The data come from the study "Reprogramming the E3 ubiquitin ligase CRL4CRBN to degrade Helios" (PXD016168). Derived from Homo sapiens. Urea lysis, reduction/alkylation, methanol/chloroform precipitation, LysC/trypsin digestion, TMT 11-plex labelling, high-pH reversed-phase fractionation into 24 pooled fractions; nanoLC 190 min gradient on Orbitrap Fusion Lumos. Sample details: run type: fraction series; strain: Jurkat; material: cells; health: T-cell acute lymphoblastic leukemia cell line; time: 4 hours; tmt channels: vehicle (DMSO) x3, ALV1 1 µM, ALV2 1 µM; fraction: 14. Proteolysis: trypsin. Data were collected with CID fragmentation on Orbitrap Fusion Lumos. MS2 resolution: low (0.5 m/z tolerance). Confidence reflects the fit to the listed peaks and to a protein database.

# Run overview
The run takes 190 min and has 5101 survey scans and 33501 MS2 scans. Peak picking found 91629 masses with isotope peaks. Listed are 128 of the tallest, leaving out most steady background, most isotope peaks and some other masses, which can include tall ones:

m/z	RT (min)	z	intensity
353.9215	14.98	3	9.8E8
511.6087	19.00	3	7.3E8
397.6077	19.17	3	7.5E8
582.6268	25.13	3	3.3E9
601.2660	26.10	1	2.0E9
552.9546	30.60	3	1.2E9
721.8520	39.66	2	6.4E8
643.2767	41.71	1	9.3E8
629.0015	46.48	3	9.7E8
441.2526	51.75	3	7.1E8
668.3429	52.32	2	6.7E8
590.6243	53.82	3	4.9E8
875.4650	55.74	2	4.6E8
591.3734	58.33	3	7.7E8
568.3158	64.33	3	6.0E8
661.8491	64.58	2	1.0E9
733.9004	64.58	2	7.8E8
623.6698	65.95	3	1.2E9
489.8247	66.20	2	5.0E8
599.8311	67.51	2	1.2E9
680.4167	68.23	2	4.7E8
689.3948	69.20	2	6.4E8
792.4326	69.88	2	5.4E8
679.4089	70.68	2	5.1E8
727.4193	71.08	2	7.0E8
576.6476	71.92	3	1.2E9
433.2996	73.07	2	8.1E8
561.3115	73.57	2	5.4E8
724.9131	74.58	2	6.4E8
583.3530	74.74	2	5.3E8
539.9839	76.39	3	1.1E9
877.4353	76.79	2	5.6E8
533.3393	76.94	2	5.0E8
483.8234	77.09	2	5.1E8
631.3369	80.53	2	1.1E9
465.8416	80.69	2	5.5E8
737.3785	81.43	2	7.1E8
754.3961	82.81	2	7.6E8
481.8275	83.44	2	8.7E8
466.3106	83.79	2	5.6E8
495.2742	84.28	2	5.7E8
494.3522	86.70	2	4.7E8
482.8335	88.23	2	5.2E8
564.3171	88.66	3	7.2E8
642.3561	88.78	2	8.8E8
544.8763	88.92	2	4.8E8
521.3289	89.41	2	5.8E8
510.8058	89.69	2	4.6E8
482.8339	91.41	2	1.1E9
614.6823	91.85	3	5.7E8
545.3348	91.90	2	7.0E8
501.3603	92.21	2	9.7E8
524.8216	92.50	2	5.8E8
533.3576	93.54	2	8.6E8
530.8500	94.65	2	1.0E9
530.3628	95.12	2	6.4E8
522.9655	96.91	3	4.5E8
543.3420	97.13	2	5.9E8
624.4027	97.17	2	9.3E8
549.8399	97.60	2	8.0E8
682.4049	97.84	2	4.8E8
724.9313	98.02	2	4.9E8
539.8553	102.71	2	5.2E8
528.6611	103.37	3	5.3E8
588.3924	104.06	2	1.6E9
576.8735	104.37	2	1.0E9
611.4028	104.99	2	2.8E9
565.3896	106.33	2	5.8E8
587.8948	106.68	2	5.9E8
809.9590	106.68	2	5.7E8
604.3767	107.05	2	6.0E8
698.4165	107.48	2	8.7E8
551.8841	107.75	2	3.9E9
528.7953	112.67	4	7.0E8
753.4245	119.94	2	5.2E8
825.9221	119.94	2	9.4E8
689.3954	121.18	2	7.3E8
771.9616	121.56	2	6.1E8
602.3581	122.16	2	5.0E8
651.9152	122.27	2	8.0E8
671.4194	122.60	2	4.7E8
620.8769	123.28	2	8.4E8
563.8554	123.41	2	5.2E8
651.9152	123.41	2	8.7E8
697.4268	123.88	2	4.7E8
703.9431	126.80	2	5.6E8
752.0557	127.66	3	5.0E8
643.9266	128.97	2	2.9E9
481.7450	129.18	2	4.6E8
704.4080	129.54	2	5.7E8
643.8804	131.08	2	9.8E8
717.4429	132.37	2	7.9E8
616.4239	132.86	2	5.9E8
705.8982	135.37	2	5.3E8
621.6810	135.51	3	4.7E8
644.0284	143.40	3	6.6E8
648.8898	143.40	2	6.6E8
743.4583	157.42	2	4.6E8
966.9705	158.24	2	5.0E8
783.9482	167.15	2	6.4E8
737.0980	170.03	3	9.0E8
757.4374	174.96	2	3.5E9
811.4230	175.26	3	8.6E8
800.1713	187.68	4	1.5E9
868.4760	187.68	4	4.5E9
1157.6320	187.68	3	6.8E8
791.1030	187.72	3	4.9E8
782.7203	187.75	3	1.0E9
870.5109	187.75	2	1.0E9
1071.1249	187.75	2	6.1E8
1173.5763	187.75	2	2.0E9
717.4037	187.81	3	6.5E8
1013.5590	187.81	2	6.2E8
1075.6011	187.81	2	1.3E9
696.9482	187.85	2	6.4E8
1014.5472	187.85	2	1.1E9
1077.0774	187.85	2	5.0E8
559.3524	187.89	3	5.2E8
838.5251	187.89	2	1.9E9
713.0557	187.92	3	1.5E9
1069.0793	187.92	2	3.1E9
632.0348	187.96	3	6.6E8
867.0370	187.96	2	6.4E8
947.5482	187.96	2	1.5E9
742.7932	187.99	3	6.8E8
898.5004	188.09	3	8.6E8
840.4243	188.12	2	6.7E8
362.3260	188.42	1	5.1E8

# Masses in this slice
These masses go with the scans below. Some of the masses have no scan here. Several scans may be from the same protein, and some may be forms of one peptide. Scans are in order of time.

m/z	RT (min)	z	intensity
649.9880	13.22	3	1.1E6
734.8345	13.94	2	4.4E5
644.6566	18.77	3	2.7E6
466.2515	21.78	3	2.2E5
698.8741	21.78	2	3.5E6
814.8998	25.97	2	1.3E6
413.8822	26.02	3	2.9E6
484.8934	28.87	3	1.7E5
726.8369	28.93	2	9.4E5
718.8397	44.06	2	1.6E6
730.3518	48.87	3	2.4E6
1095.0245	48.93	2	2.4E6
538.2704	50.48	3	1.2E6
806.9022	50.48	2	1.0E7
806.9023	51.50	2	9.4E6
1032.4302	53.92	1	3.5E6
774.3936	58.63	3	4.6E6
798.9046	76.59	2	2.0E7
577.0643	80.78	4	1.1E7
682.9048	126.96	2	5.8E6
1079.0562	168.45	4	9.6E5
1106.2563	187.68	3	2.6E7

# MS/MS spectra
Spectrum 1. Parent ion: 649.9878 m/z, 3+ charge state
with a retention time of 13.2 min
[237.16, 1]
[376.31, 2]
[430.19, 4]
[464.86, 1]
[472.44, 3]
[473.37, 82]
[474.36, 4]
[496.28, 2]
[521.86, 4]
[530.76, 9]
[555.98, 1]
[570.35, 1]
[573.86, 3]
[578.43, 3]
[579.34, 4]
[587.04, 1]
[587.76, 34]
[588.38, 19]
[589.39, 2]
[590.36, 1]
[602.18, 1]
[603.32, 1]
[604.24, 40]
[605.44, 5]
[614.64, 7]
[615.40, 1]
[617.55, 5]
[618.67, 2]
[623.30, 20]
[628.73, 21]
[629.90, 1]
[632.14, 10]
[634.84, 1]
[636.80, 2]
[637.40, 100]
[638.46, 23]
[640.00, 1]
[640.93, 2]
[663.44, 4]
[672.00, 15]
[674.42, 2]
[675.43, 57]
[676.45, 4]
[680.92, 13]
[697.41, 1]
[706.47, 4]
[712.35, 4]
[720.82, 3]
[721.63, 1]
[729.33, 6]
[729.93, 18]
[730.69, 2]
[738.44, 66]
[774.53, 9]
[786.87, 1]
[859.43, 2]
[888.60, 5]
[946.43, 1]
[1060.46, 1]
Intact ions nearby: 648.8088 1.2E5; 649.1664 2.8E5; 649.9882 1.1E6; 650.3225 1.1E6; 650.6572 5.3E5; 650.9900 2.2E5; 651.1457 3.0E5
Interpretation: (tmt)-EHSEM(ox)SNNVSDPK(tmt) - very strong
Source protein: DNA-binding protein SATB1 (SATB1, Q01826)
Fragment ions: 637.40 (b9^2); 473.37 (y2); 738.44 (b11^2); 675.43 (y4); 587.76 (b8^2); 628.73 (b9-H2O^2 or b9-NH3^2); 588.38 (y3); 672.00 (b10-H2O^2); 680.92 (b10^2); 774.53 (y5); 530.76 (b7^2 or y12^3); 729.33 (b11-H2O^2); 888.60 (y6); 676.45 (y4+i); 521.86 (b7-H2O^2); 712.35 (b4); 474.36 (y2+i); 430.19 (b5^2); 496.28 (b2); 859.43 (b5); 376.31 (y1); 589.39 (y3+i); 1060.46 (b7); 946.43 (b6)

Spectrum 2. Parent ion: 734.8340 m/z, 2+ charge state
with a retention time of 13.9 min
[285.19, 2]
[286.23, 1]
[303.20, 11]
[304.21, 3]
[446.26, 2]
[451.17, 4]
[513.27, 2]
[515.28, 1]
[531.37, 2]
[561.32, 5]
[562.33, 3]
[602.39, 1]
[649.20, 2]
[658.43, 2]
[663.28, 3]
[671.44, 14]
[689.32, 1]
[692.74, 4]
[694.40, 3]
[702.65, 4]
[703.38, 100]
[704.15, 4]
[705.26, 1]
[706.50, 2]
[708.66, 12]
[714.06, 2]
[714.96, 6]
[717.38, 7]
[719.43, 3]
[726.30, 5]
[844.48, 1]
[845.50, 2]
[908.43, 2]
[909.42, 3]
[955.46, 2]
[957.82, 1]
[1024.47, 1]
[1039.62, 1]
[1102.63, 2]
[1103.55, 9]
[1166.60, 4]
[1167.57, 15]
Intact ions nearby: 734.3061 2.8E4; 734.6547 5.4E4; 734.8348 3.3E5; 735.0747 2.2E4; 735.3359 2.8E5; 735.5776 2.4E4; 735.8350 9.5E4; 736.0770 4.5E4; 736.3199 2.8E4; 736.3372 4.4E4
Interpretation: (tmt)-TDDM(ox)M(ox)VPDQR - strong
Source protein: AT-rich interactive domain-containing protein 1B (ARID1B, Q8NFD5)
Fragment ions: 303.20 (y2); 561.32 (b3); 1166.60 (b8); 446.26 (b2); 515.28 (y4)

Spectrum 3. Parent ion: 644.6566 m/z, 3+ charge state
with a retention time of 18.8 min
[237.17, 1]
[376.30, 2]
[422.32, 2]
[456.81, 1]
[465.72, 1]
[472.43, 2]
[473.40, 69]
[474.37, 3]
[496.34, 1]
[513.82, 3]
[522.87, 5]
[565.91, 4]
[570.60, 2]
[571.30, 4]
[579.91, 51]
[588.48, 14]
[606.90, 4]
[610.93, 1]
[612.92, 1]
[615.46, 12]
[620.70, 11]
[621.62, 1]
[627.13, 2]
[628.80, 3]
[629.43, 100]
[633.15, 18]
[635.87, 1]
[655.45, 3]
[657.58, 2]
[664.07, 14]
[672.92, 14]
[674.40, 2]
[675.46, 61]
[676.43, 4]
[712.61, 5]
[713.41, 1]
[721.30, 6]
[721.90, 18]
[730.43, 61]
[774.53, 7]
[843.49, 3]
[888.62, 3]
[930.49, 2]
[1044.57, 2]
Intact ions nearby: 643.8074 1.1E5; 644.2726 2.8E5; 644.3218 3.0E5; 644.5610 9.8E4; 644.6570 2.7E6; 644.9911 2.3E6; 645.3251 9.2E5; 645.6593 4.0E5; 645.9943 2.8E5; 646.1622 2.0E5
Compared with scan 1, the neutral mass is about 15.99 Da lighter. Recurring here: that scan's b2, b4, y1, y2, y3, y4, y5 and y6. Moved by the same mass, divided by the ion's charge: scan 1's b5 to 843.49, b6 to 930.49, b7 to 1044.57, b8^2 to 579.91, b9^2 to 629.43.
Interpretation: (tmt)-EHSEMSNNVSDPK(tmt) - very strong
Source protein: DNA-binding protein SATB1 (SATB1, Q01826)
Fragment ions: 629.43 (b9^2); 473.40 (y2); 730.43 (b11^2); 675.46 (y4); 579.91 (b8^2); 588.48 (y3); 664.07 (b10-H2O^2); 672.92 (b10^2); 620.70 (b9-H2O^2 or b9-NH3^2); 774.53 (y5); 522.87 (b7^2); 712.61 (b4); 676.43 (y4+i); 843.49 (b5); 513.82 (b7-H2O^2); 474.37 (y2+i); 888.62 (y6); 376.30 (y1); 930.49 (b6); 1044.57 (b7); 496.34 (b2); 713.41 (b4+i)

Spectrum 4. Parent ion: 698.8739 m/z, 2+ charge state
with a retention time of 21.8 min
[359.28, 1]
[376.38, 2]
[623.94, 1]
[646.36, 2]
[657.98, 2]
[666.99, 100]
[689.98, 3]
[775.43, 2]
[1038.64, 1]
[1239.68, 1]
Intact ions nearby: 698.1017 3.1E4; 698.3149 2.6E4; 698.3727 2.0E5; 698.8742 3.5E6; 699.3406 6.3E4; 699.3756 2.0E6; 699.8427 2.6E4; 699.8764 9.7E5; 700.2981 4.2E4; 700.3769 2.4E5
Interpretation: (tmt)-ESAEEM(ox)VK(tmt) - strong
Source protein: ESF1 homolog (ESF1, Q9H501)
Fragment ions: 689.98 (p-H2O^2); 646.36 (b4); 775.43 (b5); 376.38 (y1); 1038.64 (y7)

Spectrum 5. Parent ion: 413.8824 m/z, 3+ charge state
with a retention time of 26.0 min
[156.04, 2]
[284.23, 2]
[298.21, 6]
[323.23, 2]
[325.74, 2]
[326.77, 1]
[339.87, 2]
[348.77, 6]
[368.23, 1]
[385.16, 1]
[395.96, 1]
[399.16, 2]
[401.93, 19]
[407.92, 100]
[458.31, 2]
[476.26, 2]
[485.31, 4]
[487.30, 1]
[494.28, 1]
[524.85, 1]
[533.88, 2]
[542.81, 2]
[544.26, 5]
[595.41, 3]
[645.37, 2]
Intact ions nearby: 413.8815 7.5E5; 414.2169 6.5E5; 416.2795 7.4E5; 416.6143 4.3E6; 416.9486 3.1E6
Interpretation: (tmt)-IDHTGFSPH - very strong
Source protein: Gamma-adducin (ADD3, Q9UEY8)
Fragment ions: 407.92 (p-H2O^3); 348.77 (b4^2); 298.21 (b3^2); 544.26 (y5); 485.31 (b7-H2O^2); 595.41 (b3); 645.37 (y6); 533.88 (b8-H2O^2); 458.31 (b2); 323.23 (y6^2); 542.81 (b8^2); 487.30 (y4)

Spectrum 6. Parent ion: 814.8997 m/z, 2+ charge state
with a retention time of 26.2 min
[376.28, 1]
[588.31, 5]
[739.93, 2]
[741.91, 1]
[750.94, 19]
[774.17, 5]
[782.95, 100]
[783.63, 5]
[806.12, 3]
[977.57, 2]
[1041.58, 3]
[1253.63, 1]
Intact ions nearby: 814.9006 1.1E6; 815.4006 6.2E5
Interpretation: (tmt)-ENDM(ox)EM(ox)EIK(tmt) - strong
Source protein: ESF1 homolog (ESF1, Q9H501)
Fragment ions: 588.31 (b3); 806.12 (p-H2O^2); 1041.58 (y6); 376.28 (y1)

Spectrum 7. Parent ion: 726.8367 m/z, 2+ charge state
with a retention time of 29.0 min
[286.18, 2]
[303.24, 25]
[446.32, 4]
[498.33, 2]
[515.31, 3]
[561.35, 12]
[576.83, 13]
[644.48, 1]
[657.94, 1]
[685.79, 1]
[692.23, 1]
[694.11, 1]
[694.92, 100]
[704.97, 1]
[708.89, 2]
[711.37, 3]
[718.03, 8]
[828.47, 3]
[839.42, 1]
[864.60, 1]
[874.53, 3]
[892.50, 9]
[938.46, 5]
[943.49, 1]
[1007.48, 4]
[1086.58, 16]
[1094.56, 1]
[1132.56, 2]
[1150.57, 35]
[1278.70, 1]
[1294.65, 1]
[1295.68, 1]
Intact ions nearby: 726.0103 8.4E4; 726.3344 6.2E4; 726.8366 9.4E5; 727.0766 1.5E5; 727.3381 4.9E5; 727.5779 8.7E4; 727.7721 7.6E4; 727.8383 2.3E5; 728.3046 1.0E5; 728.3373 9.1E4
Against scan 2, the neutral mass is about 15.99 Da lighter. Shared peaks include that scan's b2, b3, y2 and y4. Moved by the same mass: scan 2's b8 to 1150.57.
Interpretation: (tmt)-TDDMM(ox)VPDQR - strong; or (tmt)-TDDM(ox)MVPDQR - very weak
Same sequence; the site is what is uncertain.
Source protein: AT-rich interactive domain-containing protein 1B (ARID1B, Q8NFD5)
Fragment ions (best match): 1150.57 (b8); 303.24 (y2); 561.35 (b3); 892.50 (y7); 718.03 (p-H2O^2); 938.46 (b6); 446.32 (b2); 1007.48 (y8); 874.53 (y7-H2O); 515.31 (y4); 286.18 (y2-NH3); 1132.56 (b8-H2O); 839.42 (b5); 1278.70 (b9)

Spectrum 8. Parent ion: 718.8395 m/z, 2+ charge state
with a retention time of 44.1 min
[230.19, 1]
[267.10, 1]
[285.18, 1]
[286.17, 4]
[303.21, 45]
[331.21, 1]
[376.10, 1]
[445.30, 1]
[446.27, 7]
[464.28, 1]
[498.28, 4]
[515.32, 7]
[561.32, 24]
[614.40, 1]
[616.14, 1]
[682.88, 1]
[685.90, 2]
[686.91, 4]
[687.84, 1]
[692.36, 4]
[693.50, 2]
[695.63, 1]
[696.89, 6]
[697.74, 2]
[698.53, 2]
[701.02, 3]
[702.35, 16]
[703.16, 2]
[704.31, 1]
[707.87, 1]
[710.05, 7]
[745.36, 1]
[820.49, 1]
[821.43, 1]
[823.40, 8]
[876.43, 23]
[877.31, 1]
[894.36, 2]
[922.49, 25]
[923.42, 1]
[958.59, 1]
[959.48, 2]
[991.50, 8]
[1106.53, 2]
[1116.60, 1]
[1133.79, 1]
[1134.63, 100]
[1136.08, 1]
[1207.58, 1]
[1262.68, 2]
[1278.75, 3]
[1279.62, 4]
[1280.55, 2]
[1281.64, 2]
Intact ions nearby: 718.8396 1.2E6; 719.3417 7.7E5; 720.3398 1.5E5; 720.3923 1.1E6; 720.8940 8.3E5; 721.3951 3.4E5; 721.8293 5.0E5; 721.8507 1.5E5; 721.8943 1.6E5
Compared with scan 7, the neutral mass is about 15.99 Da lighter. Shared peaks include scan 7's b2, b3, y2 and y4. Shifted by that mass: that scan's b5 to 823.40, b6 to 922.49, b8 to 1134.63, b9 to 1262.68, y7 to 876.43.
Interpretation: (tmt)-TDDMMVPDQR - very strong
Source protein: AT-rich interactive domain-containing protein 1B (ARID1B, Q8NFD5)
Fragment ions: 1134.63 (b8); 303.21 (y2); 922.49 (b6); 561.32 (b3); 876.43 (y7); 823.40 (b5); 991.50 (y8); 446.27 (b2); 710.05 (p-H2O^2); 515.32 (y4); 498.28 (y4-NH3); 692.36 (b4); 286.17 (y2-NH3); 693.50 (b4+i); 1262.68 (b9); 877.31 (y7+i); 923.42 (b6+i)

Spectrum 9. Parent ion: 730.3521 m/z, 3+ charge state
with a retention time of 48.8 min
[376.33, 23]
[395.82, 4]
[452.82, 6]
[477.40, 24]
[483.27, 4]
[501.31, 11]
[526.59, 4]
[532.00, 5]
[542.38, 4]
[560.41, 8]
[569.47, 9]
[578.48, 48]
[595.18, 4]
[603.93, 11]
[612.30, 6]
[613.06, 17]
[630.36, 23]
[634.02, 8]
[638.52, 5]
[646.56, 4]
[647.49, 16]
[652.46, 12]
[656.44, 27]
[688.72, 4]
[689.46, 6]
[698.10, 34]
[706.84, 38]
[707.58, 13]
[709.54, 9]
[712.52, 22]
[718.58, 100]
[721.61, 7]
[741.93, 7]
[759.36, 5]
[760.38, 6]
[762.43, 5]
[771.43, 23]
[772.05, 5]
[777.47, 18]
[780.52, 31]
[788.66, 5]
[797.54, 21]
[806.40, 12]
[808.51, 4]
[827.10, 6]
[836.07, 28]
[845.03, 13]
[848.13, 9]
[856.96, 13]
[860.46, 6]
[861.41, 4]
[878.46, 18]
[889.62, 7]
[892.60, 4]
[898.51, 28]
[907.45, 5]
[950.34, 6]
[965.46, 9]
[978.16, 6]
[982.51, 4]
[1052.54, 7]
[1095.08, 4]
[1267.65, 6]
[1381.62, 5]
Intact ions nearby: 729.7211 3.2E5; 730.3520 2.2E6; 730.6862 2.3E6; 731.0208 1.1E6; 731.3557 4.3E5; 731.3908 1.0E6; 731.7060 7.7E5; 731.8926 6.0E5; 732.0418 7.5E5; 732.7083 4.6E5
Interpretation: SENGLEFTSSGSANTETTK(tmt) - very strong
Source protein: Non-selective voltage-gated ion channel VDAC1 (VDAC1, P21796)
Fragment ions: 578.48 (y3); 706.84 (y12^2); 698.10 (y12-H2O^2); 780.52 (y13^2); 898.51 (b18-H2O^2); 836.07 (y14-H2O^2); 656.44 (y11^2); 477.40 (y2); 630.36 (b6); 376.33 (y1); 771.43 (y13-H2O^2); 797.54 (b16-H2O^2); 777.47 (b7); 878.46 (b8); 613.06 (y10^2); 647.49 (y11-H2O^2); 856.96 (b17^2); 707.58 (y4); 845.03 (y14^2); 806.40 (b16^2); 501.31 (b5); 603.93 (y10-H2O^2); 848.13 (b17-H2O^2); 965.46 (b9); 569.47 (y9^2); 560.41 (y3-H2O or y9-H2O^2); 741.93 (b15^2); 1052.54 (b10); 689.46 (y4-H2O); 612.30 (b6-H2O); 760.38 (b7-NH3); 978.16 (y17-H2O^2); 1267.65 (b13); 860.46 (b8-H2O); 907.45 (b18^2); 759.36 (b7-H2O); 1381.62 (b14); 808.51 (y5); 892.60 (y15-H2O^2)

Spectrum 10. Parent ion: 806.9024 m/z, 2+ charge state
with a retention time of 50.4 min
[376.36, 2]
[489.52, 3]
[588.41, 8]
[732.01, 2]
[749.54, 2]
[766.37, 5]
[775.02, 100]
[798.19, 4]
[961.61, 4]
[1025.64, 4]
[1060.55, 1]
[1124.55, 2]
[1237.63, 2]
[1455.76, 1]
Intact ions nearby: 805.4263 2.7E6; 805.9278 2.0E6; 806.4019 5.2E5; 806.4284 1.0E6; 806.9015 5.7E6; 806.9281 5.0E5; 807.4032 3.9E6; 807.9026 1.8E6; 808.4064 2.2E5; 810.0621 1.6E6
Against scan 6, this peptide measures about 15.99 Da lighter. Recurring here: that scan's b3 and y1. Shifted by that mass: scan 6's y6 to 1025.64.
Interpretation: (tmt)-ENDM(ox)EMEIK(tmt) - strong; or (tmt)-ENDMEM(ox)EIK(tmt) - very weak
Same sequence; the site is what is uncertain.
Source protein: ESF1 homolog (ESF1, Q9H501)
Fragment ions (best match): 588.41 (b3); 798.19 (p-H2O^2); 1025.64 (y6); 489.52 (y2); 376.36 (y1); 1124.55 (b7); 749.54 (y4)

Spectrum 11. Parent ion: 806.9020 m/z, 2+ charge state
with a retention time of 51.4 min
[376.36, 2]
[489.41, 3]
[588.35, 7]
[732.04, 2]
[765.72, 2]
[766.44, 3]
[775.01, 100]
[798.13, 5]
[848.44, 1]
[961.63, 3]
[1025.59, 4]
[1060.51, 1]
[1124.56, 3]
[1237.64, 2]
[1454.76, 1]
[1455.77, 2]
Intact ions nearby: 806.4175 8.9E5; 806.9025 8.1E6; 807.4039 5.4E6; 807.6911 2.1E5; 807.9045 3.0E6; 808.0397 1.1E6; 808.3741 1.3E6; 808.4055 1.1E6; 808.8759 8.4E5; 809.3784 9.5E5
The same precursor as scan 10. A modification may sit on another residue here, which would move the fragments between the two sites. Recurring here: that scan's b3, b7, y1, y2 and y6.
Interpretation: (tmt)-ENDMEM(ox)EIK(tmt) - very strong
Source protein: ESF1 homolog (ESF1, Q9H501)
Fragment ions: 588.35 (b3); 798.13 (p-H2O^2); 1025.59 (y6); 489.41 (y2); 1124.56 (b7); 376.36 (y1); 848.44 (b5)

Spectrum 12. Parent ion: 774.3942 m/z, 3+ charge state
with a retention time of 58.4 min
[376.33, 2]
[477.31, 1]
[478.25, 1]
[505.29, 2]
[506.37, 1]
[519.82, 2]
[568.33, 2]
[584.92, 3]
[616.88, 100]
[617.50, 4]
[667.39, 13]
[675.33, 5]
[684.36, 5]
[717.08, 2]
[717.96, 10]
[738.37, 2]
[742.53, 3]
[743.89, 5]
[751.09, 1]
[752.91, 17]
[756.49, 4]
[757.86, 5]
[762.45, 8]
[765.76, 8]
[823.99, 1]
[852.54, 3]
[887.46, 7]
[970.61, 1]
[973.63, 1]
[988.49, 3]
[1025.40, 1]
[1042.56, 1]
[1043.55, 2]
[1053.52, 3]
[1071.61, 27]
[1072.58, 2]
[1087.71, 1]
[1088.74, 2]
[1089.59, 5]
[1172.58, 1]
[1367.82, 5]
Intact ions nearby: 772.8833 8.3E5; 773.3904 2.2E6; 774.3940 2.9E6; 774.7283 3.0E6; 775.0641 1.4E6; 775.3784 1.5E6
Interpretation: (ac)-SSDASQGVITTPPPPSM(ox)PHK(tmt) - very strong
Source protein: Gamma-adducin (ADD3, Q9UEY8)
Fragment ions: 616.88 (y9^2); 1071.61 (b11-H2O); 667.39 (y10^2); 717.96 (y11^2); 887.46 (b9); 675.33 (b7); 1089.59 (b11); 756.49 (b8-H2O); 988.49 (b10); 852.54 (y14^2); 584.92 (b12-H2O^2); 568.33 (y8^2); 376.33 (y1); 1072.58 (b11-H2O+i); 519.82 (y7^2)

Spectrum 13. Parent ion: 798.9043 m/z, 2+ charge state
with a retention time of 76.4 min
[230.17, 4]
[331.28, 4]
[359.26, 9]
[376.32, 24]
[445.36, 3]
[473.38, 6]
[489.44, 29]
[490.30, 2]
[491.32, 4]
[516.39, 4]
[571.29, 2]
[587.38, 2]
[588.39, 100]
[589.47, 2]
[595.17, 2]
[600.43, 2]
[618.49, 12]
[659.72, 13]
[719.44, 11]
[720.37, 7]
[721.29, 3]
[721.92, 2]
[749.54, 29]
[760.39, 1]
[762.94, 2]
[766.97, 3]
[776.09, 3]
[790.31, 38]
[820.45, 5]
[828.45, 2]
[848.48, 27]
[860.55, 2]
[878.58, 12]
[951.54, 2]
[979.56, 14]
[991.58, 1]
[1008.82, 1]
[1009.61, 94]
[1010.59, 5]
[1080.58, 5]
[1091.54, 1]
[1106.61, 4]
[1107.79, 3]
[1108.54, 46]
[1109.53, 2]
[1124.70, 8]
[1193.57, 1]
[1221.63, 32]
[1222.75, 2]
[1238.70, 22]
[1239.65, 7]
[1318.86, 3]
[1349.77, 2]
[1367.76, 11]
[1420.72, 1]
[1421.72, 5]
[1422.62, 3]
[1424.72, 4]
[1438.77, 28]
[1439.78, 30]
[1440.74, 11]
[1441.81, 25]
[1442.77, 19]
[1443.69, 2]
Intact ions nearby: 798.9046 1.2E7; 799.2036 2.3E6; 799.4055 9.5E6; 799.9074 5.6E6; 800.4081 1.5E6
Relative to scan 11, this peptide measures about 16.00 Da lighter. Recurring here: that scan's b3, b5, y1 and y2. Shifted by that mass: that scan's b7 to 1108.54, y6 to 1009.61.
Interpretation: (tmt)-ENDMEMEIK(tmt) - very strong
Source protein: ESF1 homolog (ESF1, Q9H501)
Fragment ions: 588.39 (b3); 1009.61 (y6); 1108.54 (b7); 790.31 (p-H2O^2); 1221.63 (b8); 489.44 (y2); 749.54 (y4); 848.48 (b5); 376.32 (y1); 1238.70 (y8); 979.56 (b6); 878.58 (y5); 618.49 (y3); 719.44 (b4); 359.26 (b1); 1124.70 (y7); 1239.65 (y8+i); 473.38 (b2); 1010.59 (y6+i); 820.45 (a5); 1080.58 (a7); 331.28 (a1); 1106.61 (y7-H2O); 1107.79 (y7-H2O+i); 445.36 (a2); 860.55 (y5-H2O); 490.30 (y2+i); 1109.53 (b7+i); 951.54 (a6); 600.43 (y3-H2O); 1222.75 (b8+i); 589.47 (b3+i); 1091.54 (b7-NH3); 991.58 (y6-H2O)

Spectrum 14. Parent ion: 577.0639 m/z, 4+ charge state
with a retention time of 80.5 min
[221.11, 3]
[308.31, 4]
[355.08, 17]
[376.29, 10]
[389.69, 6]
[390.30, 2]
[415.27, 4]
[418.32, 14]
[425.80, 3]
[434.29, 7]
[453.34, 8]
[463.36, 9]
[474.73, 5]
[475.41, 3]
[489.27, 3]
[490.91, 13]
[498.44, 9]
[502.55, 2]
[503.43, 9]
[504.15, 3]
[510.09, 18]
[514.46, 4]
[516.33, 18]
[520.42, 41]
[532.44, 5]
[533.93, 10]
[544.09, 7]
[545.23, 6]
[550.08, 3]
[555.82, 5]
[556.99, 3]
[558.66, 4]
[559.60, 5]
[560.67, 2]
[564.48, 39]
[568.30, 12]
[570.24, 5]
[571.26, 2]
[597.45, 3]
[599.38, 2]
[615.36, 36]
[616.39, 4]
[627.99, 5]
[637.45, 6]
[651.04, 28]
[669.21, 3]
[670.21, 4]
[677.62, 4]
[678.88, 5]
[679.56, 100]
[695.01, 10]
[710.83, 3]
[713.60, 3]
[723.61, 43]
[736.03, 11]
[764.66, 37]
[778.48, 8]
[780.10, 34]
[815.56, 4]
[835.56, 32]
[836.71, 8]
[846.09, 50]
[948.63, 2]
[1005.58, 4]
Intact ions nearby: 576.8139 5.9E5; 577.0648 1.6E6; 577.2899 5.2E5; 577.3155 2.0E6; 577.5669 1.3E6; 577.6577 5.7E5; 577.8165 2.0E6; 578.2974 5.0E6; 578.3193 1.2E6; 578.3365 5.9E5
Interpretation: (tmt)-ANTVYGLGFSSEHHLSK(tmt) - very strong
Source protein: Homer protein homolog 1 (HOMER1, Q86YM7)
Fragment ions: 679.56 (y10^2); 846.09 (y13^2); 564.48 (y13^3); 764.66 (y12^2); 615.36 (b4); 835.56 (b6); 651.04 (y9^2); 510.09 (y12^3); 516.33 (b3); 418.32 (b6^2); 736.03 (y11^2); 376.29 (y1); 533.93 (y7^2); 503.43 (b8^2); 463.36 (y2); 836.71 (b6+i); 778.48 (b5); 1005.58 (b8); 616.39 (b4+i); 415.27 (b2); 425.80 (y5^2); 713.60 (y4); 948.63 (b7)

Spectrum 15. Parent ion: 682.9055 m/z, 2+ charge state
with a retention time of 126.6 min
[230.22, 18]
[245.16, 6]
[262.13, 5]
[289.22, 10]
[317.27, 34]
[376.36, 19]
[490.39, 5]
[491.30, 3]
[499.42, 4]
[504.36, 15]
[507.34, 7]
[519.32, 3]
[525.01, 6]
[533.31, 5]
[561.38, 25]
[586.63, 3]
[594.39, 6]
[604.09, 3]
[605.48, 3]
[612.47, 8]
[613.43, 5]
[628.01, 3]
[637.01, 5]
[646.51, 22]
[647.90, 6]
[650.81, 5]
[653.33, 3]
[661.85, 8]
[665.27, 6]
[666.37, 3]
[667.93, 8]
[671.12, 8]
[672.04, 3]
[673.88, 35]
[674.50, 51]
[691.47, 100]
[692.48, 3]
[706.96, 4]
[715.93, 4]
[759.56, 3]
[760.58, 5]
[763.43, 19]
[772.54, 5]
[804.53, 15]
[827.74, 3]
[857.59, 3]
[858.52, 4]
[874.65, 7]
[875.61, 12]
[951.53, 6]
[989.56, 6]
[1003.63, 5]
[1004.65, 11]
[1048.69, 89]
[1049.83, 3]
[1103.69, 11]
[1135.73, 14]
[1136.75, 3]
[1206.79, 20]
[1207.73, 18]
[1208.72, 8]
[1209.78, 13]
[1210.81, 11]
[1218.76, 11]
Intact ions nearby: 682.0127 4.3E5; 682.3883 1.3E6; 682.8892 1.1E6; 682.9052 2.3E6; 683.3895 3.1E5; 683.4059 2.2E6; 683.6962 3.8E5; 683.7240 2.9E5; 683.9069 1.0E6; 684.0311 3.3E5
Interpretation: (tmt)-SPFLPSMK(tmt) - very strong
Source protein: AT-rich interactive domain-containing protein 1B (ARID1B, Q8NFD5)
Fragment ions: 691.47 (y4); 1048.69 (y7); 673.88 (p-H2O^2); 317.27 (b1); 561.38 (b3); 646.51 (a4); 376.36 (y1); 804.53 (y5); 289.22 (a1); 507.34 (y2); 594.39 (y3); 989.56 (b7); 525.01 (y7^2); 951.53 (y6); 490.39 (y2-NH3); 533.31 (a3); 858.52 (b6); 1049.83 (y7+i); 692.48 (y4+i)

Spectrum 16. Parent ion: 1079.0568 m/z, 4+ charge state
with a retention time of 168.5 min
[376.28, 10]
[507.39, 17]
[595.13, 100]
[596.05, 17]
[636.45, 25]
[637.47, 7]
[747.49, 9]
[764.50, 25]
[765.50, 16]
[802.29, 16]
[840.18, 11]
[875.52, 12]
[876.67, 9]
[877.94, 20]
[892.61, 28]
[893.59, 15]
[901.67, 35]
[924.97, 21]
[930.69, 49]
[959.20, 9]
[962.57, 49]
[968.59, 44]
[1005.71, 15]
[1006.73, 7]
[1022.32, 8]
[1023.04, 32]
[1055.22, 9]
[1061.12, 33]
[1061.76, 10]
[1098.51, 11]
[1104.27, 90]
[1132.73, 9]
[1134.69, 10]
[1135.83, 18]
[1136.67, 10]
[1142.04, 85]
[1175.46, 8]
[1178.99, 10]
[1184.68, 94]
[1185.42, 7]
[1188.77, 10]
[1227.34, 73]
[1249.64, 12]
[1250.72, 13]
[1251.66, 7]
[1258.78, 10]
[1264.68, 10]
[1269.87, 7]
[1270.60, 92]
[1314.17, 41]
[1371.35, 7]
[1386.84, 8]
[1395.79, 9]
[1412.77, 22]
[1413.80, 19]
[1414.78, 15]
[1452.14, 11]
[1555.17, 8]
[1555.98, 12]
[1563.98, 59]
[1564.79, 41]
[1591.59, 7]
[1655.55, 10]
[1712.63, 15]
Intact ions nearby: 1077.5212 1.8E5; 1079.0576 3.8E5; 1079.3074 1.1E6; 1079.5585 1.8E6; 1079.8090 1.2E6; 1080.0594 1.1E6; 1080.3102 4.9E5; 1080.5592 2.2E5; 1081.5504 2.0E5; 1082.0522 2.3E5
Interpretation: (tmt)-TATIATERN(deam)GK(tmt)PENNTMNINASIYDEIQQEMK(tmt) - moderate
Source protein: DNA-binding protein SATB1 (SATB1, Q01826), if the peptide is right
Fragment ions: 595.13 (b9^2); 892.61 (y5); 764.50 (y4); 636.45 (y3); 1412.77 (y9); 1413.80 (y9+i); 507.39 (y2); 893.59 (y5+i); 1005.71 (y6); 875.52 (y5-NH3); 1249.64 (y8); 1134.69 (y7); 376.28 (y1); 1188.77 (b9); 1258.78 (b19^2); 747.49 (y4-NH3); 1395.79 (y9-NH3); 876.67 (y5-NH3+i); 1022.32 (b24^3); 1269.87 (b30^3); 637.47 (y3+i); 1006.73 (y6+i)

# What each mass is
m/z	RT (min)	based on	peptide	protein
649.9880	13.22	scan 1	(tmt)-EHSEM(ox)SNNVSDPK(tmt)	SATB1
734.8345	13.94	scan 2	(tmt)-TDDM(ox)M(ox)VPDQR	ARID1B
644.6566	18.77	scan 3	(tmt)-EHSEMSNNVSDPK(tmt)	SATB1
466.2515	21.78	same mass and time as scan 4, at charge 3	(tmt)-ESAEEM(ox)VK(tmt)	ESF1
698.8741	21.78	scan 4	(tmt)-ESAEEM(ox)VK(tmt)	ESF1
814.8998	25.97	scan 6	(tmt)-ENDM(ox)EM(ox)EIK(tmt)	ESF1
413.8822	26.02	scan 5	(tmt)-IDHTGFSPH	ADD3
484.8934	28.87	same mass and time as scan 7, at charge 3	(tmt)-TDDMM(ox)VPDQR (site uncertain)	ARID1B
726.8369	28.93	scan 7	(tmt)-TDDMM(ox)VPDQR (site uncertain)	ARID1B
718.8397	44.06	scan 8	(tmt)-TDDMMVPDQR	ARID1B
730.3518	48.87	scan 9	SENGLEFTSSGSANTETTK(tmt)	VDAC1
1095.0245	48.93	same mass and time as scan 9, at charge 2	SENGLEFTSSGSANTETTK(tmt)	VDAC1
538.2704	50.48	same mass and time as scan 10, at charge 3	(tmt)-ENDM(ox)EMEIK(tmt) (site uncertain)	ESF1
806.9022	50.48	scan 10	(tmt)-ENDM(ox)EMEIK(tmt) (site uncertain)	ESF1
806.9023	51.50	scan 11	(tmt)-ENDMEM(ox)EIK(tmt)	ESF1
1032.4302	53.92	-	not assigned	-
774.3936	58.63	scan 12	(ac)-SSDASQGVITTPPPPSM(ox)PHK(tmt)	ADD3
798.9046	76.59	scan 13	(tmt)-ENDMEMEIK(tmt)	ESF1
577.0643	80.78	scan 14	(tmt)-ANTVYGLGFSSEHHLSK(tmt)	HOMER1
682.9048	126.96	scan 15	(tmt)-SPFLPSMK(tmt)	ARID1B
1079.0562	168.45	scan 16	(tmt)-TATIATERN(deam)GK(tmt)PENNTMNINASIYDEIQQEMK(tmt) (uncertain)	SATB1, if the peptide is right
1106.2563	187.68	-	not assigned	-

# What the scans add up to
- Scans 2, 7, 8 and 15: 2 peptides of AT-rich interactive domain-containing protein 1B (ARID1B, Q8NFD5). These scans cover residues 1566-1575 and 1642-1649 of its 2319 residues.
- Scans 4, 6, 10, 11 and 13: 2 peptides of ESF1 homolog (ESF1, Q9H501). These scans cover residues 598-606 and 613-620 of its 851 residues.
- Scans 5 and 12: 2 peptides of Gamma-adducin (ADD3, Q9UEY8). These scans cover residues 2-21 and 208-216 of its 706 residues.